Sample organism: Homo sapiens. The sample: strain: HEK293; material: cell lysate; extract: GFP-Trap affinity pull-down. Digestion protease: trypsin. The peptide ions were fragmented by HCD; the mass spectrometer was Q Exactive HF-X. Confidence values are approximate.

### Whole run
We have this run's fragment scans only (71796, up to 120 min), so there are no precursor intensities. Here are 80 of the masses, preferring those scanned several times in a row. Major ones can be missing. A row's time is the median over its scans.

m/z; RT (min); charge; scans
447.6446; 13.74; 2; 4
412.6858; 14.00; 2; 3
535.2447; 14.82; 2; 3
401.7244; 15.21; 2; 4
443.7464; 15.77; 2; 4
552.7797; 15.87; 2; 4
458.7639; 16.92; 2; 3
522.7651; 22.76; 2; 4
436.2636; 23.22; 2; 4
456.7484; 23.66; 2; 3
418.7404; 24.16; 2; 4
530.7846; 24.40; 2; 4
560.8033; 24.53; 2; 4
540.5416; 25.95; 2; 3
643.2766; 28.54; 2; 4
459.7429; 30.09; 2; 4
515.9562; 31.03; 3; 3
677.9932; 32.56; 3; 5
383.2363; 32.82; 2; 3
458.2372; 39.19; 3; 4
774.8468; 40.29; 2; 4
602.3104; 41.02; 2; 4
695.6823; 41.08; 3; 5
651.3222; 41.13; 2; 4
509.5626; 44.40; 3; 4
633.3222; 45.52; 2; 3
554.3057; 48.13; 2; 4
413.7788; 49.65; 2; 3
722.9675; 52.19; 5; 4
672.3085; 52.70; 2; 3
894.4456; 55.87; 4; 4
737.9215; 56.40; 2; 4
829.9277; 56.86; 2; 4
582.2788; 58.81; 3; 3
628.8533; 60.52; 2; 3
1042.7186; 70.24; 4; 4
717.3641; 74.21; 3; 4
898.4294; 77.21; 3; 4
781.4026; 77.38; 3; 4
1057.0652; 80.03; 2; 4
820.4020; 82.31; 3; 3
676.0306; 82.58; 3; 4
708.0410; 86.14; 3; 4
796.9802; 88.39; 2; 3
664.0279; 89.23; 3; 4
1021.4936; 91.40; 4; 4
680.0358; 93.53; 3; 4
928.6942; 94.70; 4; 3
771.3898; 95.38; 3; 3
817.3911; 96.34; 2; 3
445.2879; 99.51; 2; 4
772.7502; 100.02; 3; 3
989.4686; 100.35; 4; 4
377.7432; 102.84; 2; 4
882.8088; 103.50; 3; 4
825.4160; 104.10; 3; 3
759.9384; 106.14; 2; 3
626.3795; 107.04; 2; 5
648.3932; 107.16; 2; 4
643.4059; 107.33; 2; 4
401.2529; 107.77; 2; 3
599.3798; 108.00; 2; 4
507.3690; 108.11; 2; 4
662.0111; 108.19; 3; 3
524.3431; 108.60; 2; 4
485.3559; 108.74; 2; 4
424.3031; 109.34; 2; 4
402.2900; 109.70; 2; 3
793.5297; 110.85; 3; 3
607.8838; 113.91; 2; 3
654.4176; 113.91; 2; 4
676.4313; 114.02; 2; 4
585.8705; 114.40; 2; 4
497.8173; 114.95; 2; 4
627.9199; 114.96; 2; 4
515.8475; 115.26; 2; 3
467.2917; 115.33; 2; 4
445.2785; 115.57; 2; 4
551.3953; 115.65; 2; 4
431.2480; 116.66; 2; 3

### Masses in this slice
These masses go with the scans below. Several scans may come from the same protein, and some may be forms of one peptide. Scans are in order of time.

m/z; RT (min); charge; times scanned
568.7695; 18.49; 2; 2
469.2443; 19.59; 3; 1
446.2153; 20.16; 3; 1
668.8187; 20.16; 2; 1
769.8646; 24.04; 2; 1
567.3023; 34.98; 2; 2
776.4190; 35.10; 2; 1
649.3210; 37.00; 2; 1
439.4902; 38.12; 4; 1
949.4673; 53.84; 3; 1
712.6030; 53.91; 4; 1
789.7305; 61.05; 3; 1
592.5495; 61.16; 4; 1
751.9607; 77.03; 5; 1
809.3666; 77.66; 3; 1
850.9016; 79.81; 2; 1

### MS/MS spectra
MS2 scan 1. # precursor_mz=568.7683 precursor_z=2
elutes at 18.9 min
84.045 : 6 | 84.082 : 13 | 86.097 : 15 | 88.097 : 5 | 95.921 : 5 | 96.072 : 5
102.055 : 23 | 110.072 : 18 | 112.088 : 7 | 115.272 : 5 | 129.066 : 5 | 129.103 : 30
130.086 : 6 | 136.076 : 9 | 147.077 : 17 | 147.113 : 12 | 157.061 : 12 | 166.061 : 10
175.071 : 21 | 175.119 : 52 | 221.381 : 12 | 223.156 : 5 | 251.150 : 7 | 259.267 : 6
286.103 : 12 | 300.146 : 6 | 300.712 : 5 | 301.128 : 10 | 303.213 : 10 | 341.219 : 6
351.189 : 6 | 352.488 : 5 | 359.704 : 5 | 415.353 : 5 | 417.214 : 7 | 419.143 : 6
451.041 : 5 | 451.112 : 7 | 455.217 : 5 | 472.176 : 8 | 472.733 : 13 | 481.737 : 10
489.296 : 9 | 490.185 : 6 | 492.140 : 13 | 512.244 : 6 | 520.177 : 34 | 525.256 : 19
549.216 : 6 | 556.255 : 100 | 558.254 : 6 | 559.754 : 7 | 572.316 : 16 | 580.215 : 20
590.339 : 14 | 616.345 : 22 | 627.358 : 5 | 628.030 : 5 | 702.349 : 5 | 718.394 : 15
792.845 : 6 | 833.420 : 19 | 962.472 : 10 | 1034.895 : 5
Peptide call: SSEDQTWKR
Assignment confidence: 99%
Interpreted peaks: 175.119 [y1+]; 303.213 [y2+]; 489.296 [y3+]; 590.339 [y4+]; 718.394 [y5+]; 359.704 [y5++]; 833.420 [y6+]; 417.214 [y6++]; 962.472 [y7+]; 481.737 [y7++]; 525.256 [y8++]; 175.071 [b2+]; 419.143 [b4+]; 351.189 [y5-NH3++]; 472.733 [y7-H2O++]; 157.061 [b2-H2O+]; 286.103 [b3-H2O+]; 147.077 [a2+]; 559.754 [precursor-H2O++]; 84.045 [imm(E-H2O)]; 84.082 [imm(K-NH3)]; 102.055 [imm(E)]; 112.088 [imm(R-NH3)]

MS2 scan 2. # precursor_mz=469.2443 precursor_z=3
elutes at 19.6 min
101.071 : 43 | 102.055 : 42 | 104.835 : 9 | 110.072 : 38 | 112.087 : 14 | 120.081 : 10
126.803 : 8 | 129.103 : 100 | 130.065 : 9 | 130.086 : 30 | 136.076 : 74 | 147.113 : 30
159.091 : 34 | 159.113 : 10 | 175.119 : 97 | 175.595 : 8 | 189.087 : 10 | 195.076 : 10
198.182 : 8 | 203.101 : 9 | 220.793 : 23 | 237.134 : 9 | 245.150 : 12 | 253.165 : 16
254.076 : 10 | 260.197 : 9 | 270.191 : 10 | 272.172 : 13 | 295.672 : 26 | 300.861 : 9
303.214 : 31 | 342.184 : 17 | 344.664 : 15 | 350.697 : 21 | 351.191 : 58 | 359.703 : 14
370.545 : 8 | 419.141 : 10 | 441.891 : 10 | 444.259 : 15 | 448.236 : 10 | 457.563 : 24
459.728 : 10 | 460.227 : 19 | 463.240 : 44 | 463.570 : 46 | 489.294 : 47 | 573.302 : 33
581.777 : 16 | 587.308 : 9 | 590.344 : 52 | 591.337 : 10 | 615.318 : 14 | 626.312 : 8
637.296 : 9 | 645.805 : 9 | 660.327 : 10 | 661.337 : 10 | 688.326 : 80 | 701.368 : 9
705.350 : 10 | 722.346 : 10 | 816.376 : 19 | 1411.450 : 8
Relative to scan 1, the neutral mass is about 269.19 Da heavier. Recurring here: scan 1's y1+, y2+, y3+, y4+ and y5++. Shifted by that mass: that scan's b2+ to 444.259 (b4+ here), b4+ to 688.326 (b6+ here).
Peptide call: LRSSEDQTWKR
Assignment confidence: 99%
Interpreted peaks: 175.119 [y1+]; 303.214 [y2+]; 489.294 [y3+]; 245.150 [y3++]; 590.344 [y4+]; 295.672 [y4++]; 359.703 [y5++]; 270.191 [b2+]; 444.259 [b4+]; 573.302 [b5+]; 688.326 [b6+]; 344.664 [b6++]; 816.376 [b7+]; 701.368 [y5-NH3+]; 350.697 [y5-H2O++]; 351.191 [y5-NH3++]; 253.165 [b2-NH3+]; 660.327 [a6+]; 463.240 [precursor-H2O+++]; 463.570 [precursor-NH3+++]; 419.141 [internal SSED]; 101.071 [imm(Q)]; 102.055 [imm(E)]; 112.087 [imm(R-NH3)]; 159.091 [imm(W)]

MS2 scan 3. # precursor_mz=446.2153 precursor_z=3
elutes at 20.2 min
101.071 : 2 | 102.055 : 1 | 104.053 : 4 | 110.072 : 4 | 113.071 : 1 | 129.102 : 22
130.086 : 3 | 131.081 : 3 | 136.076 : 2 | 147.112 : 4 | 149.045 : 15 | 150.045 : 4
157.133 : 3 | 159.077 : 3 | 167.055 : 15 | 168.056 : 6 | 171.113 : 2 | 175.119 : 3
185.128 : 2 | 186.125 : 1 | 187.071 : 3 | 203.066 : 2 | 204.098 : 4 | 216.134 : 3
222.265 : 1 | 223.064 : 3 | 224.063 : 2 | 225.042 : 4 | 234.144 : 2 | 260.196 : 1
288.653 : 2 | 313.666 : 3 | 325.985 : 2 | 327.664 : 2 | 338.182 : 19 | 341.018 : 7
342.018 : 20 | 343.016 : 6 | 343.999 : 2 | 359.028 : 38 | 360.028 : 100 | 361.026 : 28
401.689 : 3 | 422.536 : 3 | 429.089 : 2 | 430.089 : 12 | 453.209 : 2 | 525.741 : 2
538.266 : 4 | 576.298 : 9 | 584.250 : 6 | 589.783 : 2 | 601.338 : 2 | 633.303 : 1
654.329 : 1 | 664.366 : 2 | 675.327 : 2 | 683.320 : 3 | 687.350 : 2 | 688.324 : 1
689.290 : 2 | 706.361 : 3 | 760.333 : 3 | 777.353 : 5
Peptide call: ASKETHVMDYR
Assignment confidence: 90%
Interpreted peaks: 175.119 [y1+]; 338.182 [y2+]; 453.209 [y3+]; 584.250 [y4+]; 683.320 [y5+]; 525.741 [y8++]; 589.783 [y9++]; 633.303 [y10++]; 422.536 [y10+++]; 159.077 [b2+]; 654.329 [b6+]; 327.664 [b6++]; 401.689 [y6-H2O++]; 131.081 [a2+]; 102.055 [imm(E)]; 104.053 [imm(M)]; 110.072 [imm(H)]; 136.076 [imm(Y)]

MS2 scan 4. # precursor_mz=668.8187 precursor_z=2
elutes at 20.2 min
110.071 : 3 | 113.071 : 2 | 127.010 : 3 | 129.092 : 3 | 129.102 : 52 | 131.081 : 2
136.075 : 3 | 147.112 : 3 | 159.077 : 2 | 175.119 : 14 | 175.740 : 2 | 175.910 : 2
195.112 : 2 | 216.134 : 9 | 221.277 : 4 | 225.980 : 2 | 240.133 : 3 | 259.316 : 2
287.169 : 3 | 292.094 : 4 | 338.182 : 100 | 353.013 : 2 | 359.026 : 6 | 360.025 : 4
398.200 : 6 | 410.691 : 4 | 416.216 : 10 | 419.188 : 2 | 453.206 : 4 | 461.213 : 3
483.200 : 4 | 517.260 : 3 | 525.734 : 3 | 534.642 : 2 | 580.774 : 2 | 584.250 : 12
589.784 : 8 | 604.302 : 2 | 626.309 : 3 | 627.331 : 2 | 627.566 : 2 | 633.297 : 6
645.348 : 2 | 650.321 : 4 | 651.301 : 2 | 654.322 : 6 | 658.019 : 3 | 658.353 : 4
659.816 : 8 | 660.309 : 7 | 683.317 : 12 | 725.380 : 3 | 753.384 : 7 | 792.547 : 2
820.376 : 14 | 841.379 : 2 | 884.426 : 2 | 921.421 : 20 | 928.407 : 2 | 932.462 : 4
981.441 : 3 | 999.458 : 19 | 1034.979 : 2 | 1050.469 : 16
The same neutral mass as scan 3, at another charge and at about the same time. The peaks in common include scan 3's y1+, y2+, y3+, y4+, y5+, y8++, y9++ and y10++.
Peptide call: ASKETHVMDYR
Assignment confidence: 99%
Interpreted peaks: 175.119 [y1+]; 338.182 [y2+]; 453.206 [y3+]; 584.250 [y4+]; 683.317 [y5+]; 820.376 [y6+]; 410.691 [y6++]; 921.421 [y7+]; 461.213 [y7++]; 1050.469 [y8+]; 525.734 [y8++]; 589.784 [y9++]; 633.297 [y10++]; 159.077 [b2+]; 287.169 [b3+]; 416.216 [b4+]; 517.260 [b5+]; 654.322 [b6+]; 753.384 [b7+]; 884.426 [b8+]; 999.458 [b9+]; 580.774 [y9-H2O++]; 398.200 [b4-H2O+]; 981.441 [b9-H2O+]; 131.081 [a2+]; 659.816 [precursor-H2O++]; 660.309 [precursor-NH3++]; 216.134 [internal SK]; 483.200 [internal HVMD]; 110.071 [imm(H)]; 136.075 [imm(Y)]

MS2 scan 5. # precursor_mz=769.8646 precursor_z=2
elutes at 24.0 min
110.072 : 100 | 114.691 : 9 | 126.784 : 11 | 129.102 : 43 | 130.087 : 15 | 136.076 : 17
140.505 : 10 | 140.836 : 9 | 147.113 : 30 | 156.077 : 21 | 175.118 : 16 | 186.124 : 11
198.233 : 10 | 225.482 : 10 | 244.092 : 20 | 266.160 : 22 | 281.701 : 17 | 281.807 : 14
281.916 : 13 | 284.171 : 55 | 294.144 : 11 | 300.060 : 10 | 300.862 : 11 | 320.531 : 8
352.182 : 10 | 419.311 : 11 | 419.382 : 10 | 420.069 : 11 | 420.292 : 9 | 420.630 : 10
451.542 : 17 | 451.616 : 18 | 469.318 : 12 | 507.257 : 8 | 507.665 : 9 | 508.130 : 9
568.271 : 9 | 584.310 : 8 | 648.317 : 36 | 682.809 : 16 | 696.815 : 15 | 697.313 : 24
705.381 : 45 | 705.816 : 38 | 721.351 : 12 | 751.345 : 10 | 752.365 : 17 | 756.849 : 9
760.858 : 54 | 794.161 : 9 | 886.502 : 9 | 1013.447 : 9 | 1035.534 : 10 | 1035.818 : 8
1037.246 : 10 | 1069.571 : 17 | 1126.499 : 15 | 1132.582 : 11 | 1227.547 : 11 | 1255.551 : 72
Peptide call: AGDYTYREGLEHK
Assignment confidence: 99%
Interpreted peaks: 147.113 [y1+]; 284.171 [y2+]; 1132.582 [y9+]; 648.317 [y10++]; 244.092 [b3+]; 1013.447 [b9+]; 1126.499 [b10+]; 1255.551 [b11+]; 696.815 [b12++]; 129.102 [y1-H2O+]; 130.087 [y1-NH3+]; 266.160 [y2-H2O+]; 507.257 [y8-H2O++]; 697.313 [y11-NH3++]; 760.858 [precursor-H2O++]; 110.072 [imm(H)]; 136.076 [imm(Y)]

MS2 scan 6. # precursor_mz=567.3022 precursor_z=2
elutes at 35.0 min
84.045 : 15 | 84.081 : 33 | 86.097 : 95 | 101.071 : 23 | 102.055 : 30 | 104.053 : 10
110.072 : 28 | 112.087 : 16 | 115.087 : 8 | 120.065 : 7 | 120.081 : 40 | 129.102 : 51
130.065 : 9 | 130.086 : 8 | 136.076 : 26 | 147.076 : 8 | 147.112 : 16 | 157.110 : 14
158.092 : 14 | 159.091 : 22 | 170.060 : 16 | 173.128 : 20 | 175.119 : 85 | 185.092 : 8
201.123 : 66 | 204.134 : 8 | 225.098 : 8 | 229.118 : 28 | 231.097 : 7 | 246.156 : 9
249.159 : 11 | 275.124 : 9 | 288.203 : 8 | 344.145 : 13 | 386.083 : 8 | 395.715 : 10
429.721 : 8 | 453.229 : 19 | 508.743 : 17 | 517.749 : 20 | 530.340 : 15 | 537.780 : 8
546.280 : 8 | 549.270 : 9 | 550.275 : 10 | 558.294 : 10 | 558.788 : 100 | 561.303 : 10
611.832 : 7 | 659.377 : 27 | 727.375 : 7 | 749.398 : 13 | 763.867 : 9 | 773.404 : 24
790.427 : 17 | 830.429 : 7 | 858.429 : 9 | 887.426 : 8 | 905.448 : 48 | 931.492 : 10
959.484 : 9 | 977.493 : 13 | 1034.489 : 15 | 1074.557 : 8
Peptide call: RFQNLNWR
Assignment confidence: 99%
Interpreted peaks: 175.119 [y1+]; 830.429 [y6+]; 977.493 [y7+]; 546.280 [b4+]; 773.404 [b6+]; 959.484 [b7+]; 157.110 [y1-H2O+]; 158.092 [y1-NH3+]; 931.492 [a7+]; 558.294 [precursor-H2O++]; 558.788 [precursor-NH3++]; 84.045 [imm(Q-NH3)]; 86.097 [imm(L/I)]; 101.071 [imm(Q)]; 112.087 [imm(R-NH3)]; 120.081 [imm(F)]; 159.091 [imm(W)]

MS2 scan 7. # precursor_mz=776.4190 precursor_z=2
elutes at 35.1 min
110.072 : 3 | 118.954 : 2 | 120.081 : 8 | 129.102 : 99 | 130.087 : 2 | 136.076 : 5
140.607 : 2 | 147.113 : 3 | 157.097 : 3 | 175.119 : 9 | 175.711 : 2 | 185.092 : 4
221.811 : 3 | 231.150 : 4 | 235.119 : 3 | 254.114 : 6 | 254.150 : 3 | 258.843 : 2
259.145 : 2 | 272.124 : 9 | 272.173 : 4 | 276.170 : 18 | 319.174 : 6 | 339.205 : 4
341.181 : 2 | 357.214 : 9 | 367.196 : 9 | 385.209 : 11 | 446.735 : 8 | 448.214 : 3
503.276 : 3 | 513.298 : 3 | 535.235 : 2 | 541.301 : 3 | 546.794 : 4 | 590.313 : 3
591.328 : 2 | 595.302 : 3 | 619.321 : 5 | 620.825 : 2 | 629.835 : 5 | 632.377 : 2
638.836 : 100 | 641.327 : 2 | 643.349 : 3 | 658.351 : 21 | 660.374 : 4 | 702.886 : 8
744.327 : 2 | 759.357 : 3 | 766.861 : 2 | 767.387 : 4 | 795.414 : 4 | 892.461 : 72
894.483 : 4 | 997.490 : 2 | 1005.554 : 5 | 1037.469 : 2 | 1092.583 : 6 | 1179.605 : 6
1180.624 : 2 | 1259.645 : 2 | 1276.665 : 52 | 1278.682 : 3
Peptide call: FKPSSLPHPLEGSR
Assignment confidence: 99%
Interpreted peaks: 175.119 [y1+]; 319.174 [y3+]; 448.214 [y4+]; 658.351 [y6+]; 795.414 [y7+]; 892.461 [y8+]; 446.735 [y8++]; 1005.554 [y9+]; 503.276 [y9++]; 1092.583 [y10+]; 546.794 [y10++]; 1179.605 [y11+]; 590.313 [y11++]; 1276.665 [y12+]; 638.836 [y12++]; 702.886 [y13++]; 276.170 [b2+]; 660.374 [b6+]; 894.483 [b8+]; 641.327 [y6-NH3+]; 1259.645 [y12-NH3+]; 629.835 [y12-H2O++]; 259.145 [b2-NH3+]; 643.349 [b6-NH3+]; 632.377 [a6+]; 157.097 [internal PS-CO]; 185.092 [internal PS]; 235.119 [internal PH]; 254.114 [internal PSS-H2O]; 272.124 [internal PSS]; 385.209 [internal PSSL]; 619.321 [internal PSSLPH]; 110.072 [imm(H)]; 120.081 [imm(F)]

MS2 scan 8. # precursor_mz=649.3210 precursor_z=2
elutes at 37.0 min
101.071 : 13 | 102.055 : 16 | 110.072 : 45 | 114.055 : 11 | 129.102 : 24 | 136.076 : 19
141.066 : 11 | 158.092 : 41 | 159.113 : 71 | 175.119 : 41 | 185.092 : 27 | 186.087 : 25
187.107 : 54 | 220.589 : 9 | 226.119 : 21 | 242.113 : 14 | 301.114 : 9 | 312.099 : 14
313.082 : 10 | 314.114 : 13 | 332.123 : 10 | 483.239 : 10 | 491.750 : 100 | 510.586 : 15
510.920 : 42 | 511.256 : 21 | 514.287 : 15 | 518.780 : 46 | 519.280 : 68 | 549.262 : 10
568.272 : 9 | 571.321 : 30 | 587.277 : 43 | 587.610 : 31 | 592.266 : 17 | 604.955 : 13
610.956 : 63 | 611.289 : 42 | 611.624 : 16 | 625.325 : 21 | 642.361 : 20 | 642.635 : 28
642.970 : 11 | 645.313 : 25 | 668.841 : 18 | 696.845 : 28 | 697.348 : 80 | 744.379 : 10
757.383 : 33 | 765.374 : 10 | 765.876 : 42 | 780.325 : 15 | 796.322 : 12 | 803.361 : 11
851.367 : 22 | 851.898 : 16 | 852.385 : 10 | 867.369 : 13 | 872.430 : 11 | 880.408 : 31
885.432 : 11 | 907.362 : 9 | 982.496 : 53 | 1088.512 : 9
Peptide call: SVEPQDAGPLER
Assignment confidence: 99%
Interpreted peaks: 175.119 [y1+]; 571.321 [y5+]; 642.361 [y6+]; 757.383 [y7+]; 982.496 [y9+]; 491.750 [y9++]; 187.107 [b2+]; 158.092 [y1-NH3+]; 625.325 [y6-NH3+]; 483.239 [y9-NH3++]; 159.113 [a2+]; 226.119 [internal AGP]; 101.071 [imm(Q)]; 102.055 [imm(E)]

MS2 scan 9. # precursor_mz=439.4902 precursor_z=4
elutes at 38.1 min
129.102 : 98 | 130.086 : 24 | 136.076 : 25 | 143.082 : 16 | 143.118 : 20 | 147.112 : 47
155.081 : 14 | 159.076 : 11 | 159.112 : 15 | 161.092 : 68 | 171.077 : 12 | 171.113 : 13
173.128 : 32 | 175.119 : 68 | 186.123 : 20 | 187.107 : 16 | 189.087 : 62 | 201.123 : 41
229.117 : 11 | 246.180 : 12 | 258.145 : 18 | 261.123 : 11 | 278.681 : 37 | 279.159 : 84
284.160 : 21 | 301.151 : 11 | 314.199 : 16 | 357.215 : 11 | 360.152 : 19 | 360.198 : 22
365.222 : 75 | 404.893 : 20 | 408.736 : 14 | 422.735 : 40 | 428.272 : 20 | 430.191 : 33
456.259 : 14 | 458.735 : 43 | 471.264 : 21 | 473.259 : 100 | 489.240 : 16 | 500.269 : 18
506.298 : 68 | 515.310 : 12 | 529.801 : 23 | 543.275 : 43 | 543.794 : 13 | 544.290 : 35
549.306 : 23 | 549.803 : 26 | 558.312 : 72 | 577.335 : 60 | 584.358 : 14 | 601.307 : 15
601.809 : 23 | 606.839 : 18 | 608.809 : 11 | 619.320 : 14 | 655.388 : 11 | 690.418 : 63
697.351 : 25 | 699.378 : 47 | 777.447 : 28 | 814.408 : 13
Peptide call: GEKDIPGLTDTTVPRR
Assignment confidence: 99%
Interpreted peaks: 175.119 [y1+]; 428.272 [y3+]; 365.222 [y6++]; 422.735 [y7++]; 473.259 [y8++]; 529.801 [y9++]; 558.312 [y10++]; 606.839 [y11++]; 404.893 [y11+++]; 430.191 [b4+]; 543.275 [b5+]; 697.351 [b7+]; 549.306 [y10-H2O++]; 549.803 [y10-NH3++]; 159.076 [a2+]; 357.215 [internal KDI]

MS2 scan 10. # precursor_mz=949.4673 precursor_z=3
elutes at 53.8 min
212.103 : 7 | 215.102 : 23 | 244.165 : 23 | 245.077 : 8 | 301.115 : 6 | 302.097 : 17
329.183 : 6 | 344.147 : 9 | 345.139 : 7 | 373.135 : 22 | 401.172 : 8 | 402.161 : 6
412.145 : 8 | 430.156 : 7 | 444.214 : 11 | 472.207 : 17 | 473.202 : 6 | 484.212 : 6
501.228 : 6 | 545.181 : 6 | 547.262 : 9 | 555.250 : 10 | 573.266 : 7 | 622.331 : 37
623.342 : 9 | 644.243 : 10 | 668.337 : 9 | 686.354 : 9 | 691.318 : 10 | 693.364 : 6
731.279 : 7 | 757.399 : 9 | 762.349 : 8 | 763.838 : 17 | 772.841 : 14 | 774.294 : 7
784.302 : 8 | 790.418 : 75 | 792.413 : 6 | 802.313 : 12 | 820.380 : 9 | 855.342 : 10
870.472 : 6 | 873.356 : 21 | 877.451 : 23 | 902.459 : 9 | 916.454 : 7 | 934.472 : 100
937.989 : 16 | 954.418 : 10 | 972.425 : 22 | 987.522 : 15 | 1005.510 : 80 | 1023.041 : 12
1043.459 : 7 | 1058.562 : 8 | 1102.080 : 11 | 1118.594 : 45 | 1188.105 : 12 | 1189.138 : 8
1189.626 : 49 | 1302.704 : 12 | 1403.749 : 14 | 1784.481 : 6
Peptide call: VDEGAGDSAAVASGGAQTLALAGSPAPSGHPK
Assignment confidence: 99%
Interpreted peaks: 244.165 [y2+]; 622.331 [y6+]; 693.364 [y7+]; 790.418 [y8+]; 877.451 [y9+]; 934.472 [y10+]; 1005.510 [y11+]; 1118.594 [y12+]; 1189.626 [y13+]; 1302.704 [y14+]; 1403.749 [y15+]; 902.459 [y20++]; 937.989 [y21++]; 987.522 [y22++]; 1023.041 [y23++]; 1058.562 [y24++]; 1102.080 [y25++]; 1188.105 [y27++]; 215.102 [b2+]; 344.147 [b3+]; 401.172 [b4+]; 472.207 [b5+]; 644.243 [b7+]; 731.279 [b8+]; 802.313 [b9+]; 873.356 [b10+]; 972.425 [b11+]; 1043.459 [b12+]; 916.454 [y10-H2O+]; 757.399 [y16-H2O++]; 784.302 [b9-H2O+]; 855.342 [b10-H2O+]; 954.418 [b11-H2O+]; 245.077 [internal DE]; 301.115 [internal GAGD]; 302.097 [internal DEG]; 329.183 [internal SAAV]; 345.139 [internal DSAA]; 373.135 [internal DEGA]; 547.262 [internal PAPSGH]

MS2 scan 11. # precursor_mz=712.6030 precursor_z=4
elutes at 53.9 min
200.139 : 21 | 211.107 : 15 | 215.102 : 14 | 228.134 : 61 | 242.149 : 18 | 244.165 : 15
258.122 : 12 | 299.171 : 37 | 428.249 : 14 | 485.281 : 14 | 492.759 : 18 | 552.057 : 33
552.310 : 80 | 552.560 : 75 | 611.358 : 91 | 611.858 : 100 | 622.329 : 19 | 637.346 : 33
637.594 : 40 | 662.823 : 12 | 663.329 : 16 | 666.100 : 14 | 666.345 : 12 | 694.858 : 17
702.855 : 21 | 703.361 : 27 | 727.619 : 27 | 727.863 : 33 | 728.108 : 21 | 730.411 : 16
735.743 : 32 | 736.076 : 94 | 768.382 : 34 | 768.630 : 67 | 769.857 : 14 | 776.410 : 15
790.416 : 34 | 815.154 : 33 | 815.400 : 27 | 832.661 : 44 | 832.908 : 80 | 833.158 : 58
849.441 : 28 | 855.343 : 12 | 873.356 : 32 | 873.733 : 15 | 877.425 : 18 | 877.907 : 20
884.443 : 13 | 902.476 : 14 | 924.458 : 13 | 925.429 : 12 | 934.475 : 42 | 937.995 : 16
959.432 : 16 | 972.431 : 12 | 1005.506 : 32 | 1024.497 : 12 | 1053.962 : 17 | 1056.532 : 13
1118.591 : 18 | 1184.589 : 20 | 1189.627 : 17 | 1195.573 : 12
Peptide call: VDEGAGDSAAVASGGAQTLALAGSPAPSGHPK with an M+1 precursor
Assignment confidence: 90%
Interpreted peaks: 244.165 [y2+]; 622.329 [y6+]; 790.416 [y8+]; 934.475 [y10+]; 1005.506 [y11+]; 1118.591 [y12+]; 1189.627 [y13+]; 902.476 [y20++]; 937.995 [y21++]; 215.102 [b2+]; 873.356 [b10+]; 972.431 [b11+]; 855.343 [b10-H2O+]

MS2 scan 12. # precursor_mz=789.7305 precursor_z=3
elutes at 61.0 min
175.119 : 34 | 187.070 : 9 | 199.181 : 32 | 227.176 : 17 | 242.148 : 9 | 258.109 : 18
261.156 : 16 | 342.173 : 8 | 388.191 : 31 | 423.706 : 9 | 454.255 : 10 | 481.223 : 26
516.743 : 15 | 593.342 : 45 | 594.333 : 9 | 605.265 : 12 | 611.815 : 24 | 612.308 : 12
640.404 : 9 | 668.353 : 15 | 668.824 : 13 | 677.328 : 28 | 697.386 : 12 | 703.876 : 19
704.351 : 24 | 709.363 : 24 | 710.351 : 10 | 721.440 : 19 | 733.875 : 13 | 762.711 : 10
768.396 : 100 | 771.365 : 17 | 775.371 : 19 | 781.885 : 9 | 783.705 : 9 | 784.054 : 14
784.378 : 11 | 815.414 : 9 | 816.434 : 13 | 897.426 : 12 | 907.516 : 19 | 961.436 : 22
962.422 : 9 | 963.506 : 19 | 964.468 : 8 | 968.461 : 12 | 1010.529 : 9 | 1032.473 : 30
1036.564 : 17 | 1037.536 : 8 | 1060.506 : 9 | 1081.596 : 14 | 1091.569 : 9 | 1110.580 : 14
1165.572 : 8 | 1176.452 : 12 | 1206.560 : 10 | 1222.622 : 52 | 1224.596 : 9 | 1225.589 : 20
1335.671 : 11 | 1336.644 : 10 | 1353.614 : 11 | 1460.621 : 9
Peptide call: RM(+15.99)ATEVAADALGEEWKGYVVR
Assignment confidence: 99%
Interpreted peaks: 175.119 [y1+]; 593.342 [y5+]; 721.440 [y6+]; 907.516 [y7+]; 454.255 [y7++]; 1036.564 [y8+]; 1222.622 [y10+]; 611.815 [y10++]; 668.353 [y11++]; 703.876 [y12++]; 605.265 [b5+]; 704.351 [b6+]; 775.371 [b7+]; 388.191 [b7++]; 423.706 [b8++]; 961.436 [b9+]; 481.223 [b9++]; 1032.473 [b10+]; 516.743 [b10++]; 768.396 [precursor-CH4SO+++]; 784.054 [precursor-NH3+++]; 187.070 [internal AD]; 242.148 [internal VAA]; 258.109 [internal AAD]

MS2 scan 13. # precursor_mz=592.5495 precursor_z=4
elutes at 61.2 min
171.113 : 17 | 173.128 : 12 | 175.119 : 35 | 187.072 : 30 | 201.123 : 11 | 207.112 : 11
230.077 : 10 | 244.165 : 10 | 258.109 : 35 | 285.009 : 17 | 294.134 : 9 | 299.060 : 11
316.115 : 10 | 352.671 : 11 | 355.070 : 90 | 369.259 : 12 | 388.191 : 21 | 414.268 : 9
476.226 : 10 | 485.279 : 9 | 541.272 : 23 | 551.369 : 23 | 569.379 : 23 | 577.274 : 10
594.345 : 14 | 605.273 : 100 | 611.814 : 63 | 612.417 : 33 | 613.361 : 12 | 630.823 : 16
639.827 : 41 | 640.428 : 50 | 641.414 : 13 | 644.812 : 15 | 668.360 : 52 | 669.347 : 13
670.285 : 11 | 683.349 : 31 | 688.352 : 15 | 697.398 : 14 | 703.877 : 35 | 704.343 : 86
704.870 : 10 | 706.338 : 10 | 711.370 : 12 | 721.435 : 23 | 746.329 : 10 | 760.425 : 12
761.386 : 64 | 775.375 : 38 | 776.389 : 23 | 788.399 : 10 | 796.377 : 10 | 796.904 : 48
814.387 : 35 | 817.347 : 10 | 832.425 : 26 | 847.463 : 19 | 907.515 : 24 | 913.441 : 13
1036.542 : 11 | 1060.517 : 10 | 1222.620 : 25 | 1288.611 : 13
Same neutral mass as scan 12, at another charge and at about the same time. Shared peaks include scan 12's y1+, y6+, y7+, y8+, y10+, y10++, y11++ and y12++.
Peptide call: RM(+15.99)ATEVAADALGEEWKGYVVR
Assignment confidence: 99%
Interpreted peaks: 175.119 [y1+]; 721.435 [y6+]; 907.515 [y7+]; 1036.542 [y8+]; 1222.620 [y10+]; 611.814 [y10++]; 668.360 [y11++]; 703.877 [y12++]; 761.386 [y13++]; 796.904 [y14++]; 832.425 [y15++]; 476.226 [b4+]; 605.273 [b5+]; 704.343 [b6+]; 352.671 [b6++]; 775.375 [b7+]; 388.191 [b7++]; 788.399 [y14-NH3++]; 541.272 [b5-CH4SO+]; 294.134 [b5-H2O++]; 577.274 [a5+]; 171.113 [internal VA]; 187.072 [internal AD]; 258.109 [internal AAD]; 316.115 [internal GEE]

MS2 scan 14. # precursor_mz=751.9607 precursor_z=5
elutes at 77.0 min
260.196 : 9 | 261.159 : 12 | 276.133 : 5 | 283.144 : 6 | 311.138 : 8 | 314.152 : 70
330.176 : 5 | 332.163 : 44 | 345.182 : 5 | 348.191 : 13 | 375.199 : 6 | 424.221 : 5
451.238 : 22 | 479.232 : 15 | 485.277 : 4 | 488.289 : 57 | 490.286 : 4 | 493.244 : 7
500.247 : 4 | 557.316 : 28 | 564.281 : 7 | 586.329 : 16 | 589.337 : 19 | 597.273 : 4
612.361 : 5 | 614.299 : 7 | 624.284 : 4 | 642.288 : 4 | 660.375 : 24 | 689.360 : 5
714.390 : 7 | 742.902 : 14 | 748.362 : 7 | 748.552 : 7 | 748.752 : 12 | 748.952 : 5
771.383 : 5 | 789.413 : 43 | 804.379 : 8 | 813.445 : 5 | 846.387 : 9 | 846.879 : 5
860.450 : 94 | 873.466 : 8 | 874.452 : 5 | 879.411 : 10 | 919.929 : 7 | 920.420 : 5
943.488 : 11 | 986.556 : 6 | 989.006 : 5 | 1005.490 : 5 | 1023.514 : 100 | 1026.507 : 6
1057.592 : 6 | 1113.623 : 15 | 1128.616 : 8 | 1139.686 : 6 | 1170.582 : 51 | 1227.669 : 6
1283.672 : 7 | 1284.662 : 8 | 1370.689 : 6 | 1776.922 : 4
Peptide call: INNMHLDIENEVNNEMANRMSLFYAEATPMLK with an M+3 precursor
Assignment confidence: 75%
Next best: anything else (confidence 25%)
Interpreted peaks: 260.196 [y2+]; 488.289 [y4+]; 589.337 [y5+]; 660.375 [y6+]; 789.413 [y7+]; 860.450 [y8+]; 1023.514 [y9+]; 1170.582 [y10+]; 1283.672 [y11+]; 1370.689 [y12+]; 261.159 [internal LF]; 283.144 [internal FY-CO]; 311.138 [internal FY]; 314.152 [internal MSL-H2O]; 332.163 [internal MSL]; 348.191 [internal SLF]; 424.221 [internal LFY]; 479.232 [internal MSLF]

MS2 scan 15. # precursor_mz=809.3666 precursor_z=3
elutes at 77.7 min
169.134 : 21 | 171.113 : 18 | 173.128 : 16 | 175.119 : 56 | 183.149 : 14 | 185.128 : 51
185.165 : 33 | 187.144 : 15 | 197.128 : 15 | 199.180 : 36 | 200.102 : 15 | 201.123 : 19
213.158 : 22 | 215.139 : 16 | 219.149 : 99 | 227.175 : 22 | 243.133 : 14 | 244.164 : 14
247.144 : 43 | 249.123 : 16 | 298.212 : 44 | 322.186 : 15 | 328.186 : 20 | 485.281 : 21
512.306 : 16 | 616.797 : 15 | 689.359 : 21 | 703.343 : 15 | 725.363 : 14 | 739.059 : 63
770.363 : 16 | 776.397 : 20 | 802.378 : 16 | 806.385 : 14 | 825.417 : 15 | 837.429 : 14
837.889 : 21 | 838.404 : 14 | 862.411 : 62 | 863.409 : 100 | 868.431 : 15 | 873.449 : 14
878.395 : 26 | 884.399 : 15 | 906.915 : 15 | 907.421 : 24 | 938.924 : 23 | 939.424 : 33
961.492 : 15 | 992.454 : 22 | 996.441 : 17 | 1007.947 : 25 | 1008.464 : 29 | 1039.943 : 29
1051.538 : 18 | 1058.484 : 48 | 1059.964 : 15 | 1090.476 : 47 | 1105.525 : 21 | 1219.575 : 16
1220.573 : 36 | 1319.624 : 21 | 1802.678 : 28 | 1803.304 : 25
Peptide call: VFTSDSDASGWAFRFPM(+15.99)GEFR
Assignment confidence: 90%
Interpreted peaks: 175.119 [y1+]; 322.186 [y2+]; 802.378 [y13++]; 938.924 [y16++]; 996.441 [y17++]; 1039.943 [y18++]; 1090.476 [y19++]; 247.144 [b2+]; 837.889 [b15++]; 1058.484 [y19-CH4SO++]; 219.149 [a2+]; 939.424 [y16++ isotope]

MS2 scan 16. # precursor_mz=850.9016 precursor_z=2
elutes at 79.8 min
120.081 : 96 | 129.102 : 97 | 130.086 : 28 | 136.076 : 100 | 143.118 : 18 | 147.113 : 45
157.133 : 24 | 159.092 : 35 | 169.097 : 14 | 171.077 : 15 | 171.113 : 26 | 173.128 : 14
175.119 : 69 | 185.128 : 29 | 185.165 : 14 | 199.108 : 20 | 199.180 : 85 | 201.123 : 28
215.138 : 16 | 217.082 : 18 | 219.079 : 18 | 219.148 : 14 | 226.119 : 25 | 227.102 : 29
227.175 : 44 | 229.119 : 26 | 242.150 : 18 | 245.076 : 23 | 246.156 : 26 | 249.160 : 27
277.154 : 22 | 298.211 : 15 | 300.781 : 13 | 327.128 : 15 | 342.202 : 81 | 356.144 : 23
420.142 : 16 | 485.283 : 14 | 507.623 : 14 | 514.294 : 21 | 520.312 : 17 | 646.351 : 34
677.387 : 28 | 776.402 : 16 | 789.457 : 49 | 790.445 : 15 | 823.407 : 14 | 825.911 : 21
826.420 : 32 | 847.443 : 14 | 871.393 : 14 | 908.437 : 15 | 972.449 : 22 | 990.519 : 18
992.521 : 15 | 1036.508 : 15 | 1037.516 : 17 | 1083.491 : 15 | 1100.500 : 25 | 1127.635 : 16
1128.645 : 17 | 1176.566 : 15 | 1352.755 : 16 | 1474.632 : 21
Peptide call: ILDMQQTYDM(+15.99)WLK
Assignment confidence: 99%
Interpreted peaks: 147.113 [y1+]; 871.393 [y6+]; 972.449 [y7+]; 1100.500 [y8+]; 1474.632 [y11+]; 227.175 [b2+]; 342.202 [b3+]; 129.102 [y1-H2O+]; 130.086 [y1-NH3+]; 1036.508 [y8-CH4SO+]; 199.180 [a2+]; 136.076 [imm(Y)]; 159.092 [imm(W)]; 1037.516 [y8-CH4SO+ isotope]

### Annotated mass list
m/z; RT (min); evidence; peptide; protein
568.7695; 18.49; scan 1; SSEDQTWKR; ZC3H7B
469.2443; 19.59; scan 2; LRSSEDQTWKR; ZC3H7B
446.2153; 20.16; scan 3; ASKETHVMDYR; PSME2
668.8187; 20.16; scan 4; ASKETHVMDYR; PSME2
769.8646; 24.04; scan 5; AGDYTYREGLEHK; ZC3H7B
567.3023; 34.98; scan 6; RFQNLNWR; OGFR
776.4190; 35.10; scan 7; FKPSSLPHPLEGSR; OGFR
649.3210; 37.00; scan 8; SVEPQDAGPLER; OGFR
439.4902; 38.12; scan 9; GEKDIPGLTDTTVPRR; RPS6
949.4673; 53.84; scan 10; VDEGAGDSAAVASGGAQTLALAGSPAPSGHPK; OGFR
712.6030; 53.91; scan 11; VDEGAGDSAAVASGGAQTLALAGSPAPSGHPK with an M+1 precursor; OGFR
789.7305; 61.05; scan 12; RM(+15.99)ATEVAADALGEEWKGYVVR; RPS6
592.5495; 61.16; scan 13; RM(+15.99)ATEVAADALGEEWKGYVVR; RPS6
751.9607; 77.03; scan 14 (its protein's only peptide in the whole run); INNMHLDIENEVNNEMANRMSLFYAEATPMLK with an M+3 precursor (uncertain); CYRIA, if the peptide is right (rests on one peptide)
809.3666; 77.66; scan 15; VFTSDSDASGWAFRFPM(+15.99)GEFR; ZC3H7B
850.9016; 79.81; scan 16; ILDMQQTYDM(+15.99)WLK; ZC3H7B

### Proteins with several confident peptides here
- Scans 1, 2, 5, 15 and 16: 5 peptides of Zinc finger CCCH domain-containing protein 7B (ZC3H7B, Q9UGR2). These scans cover residues 436-448, 458-468, 795-807 and 870-890 of its 977 residues.
- Scans 6, 7, 8, 10 and 11: 4 peptides of Opioid growth factor receptor (OGFR, Q9NZT2). These scans cover residues 199-206, 295-308, 349-360 and 461-492 of its 677 residues.
- Scans 9, 12 and 13: 2 peptides of Small ribosomal subunit protein eS6 (RPS6, P62753). These scans cover residues 31-51 and 117-132 of its 249 residues.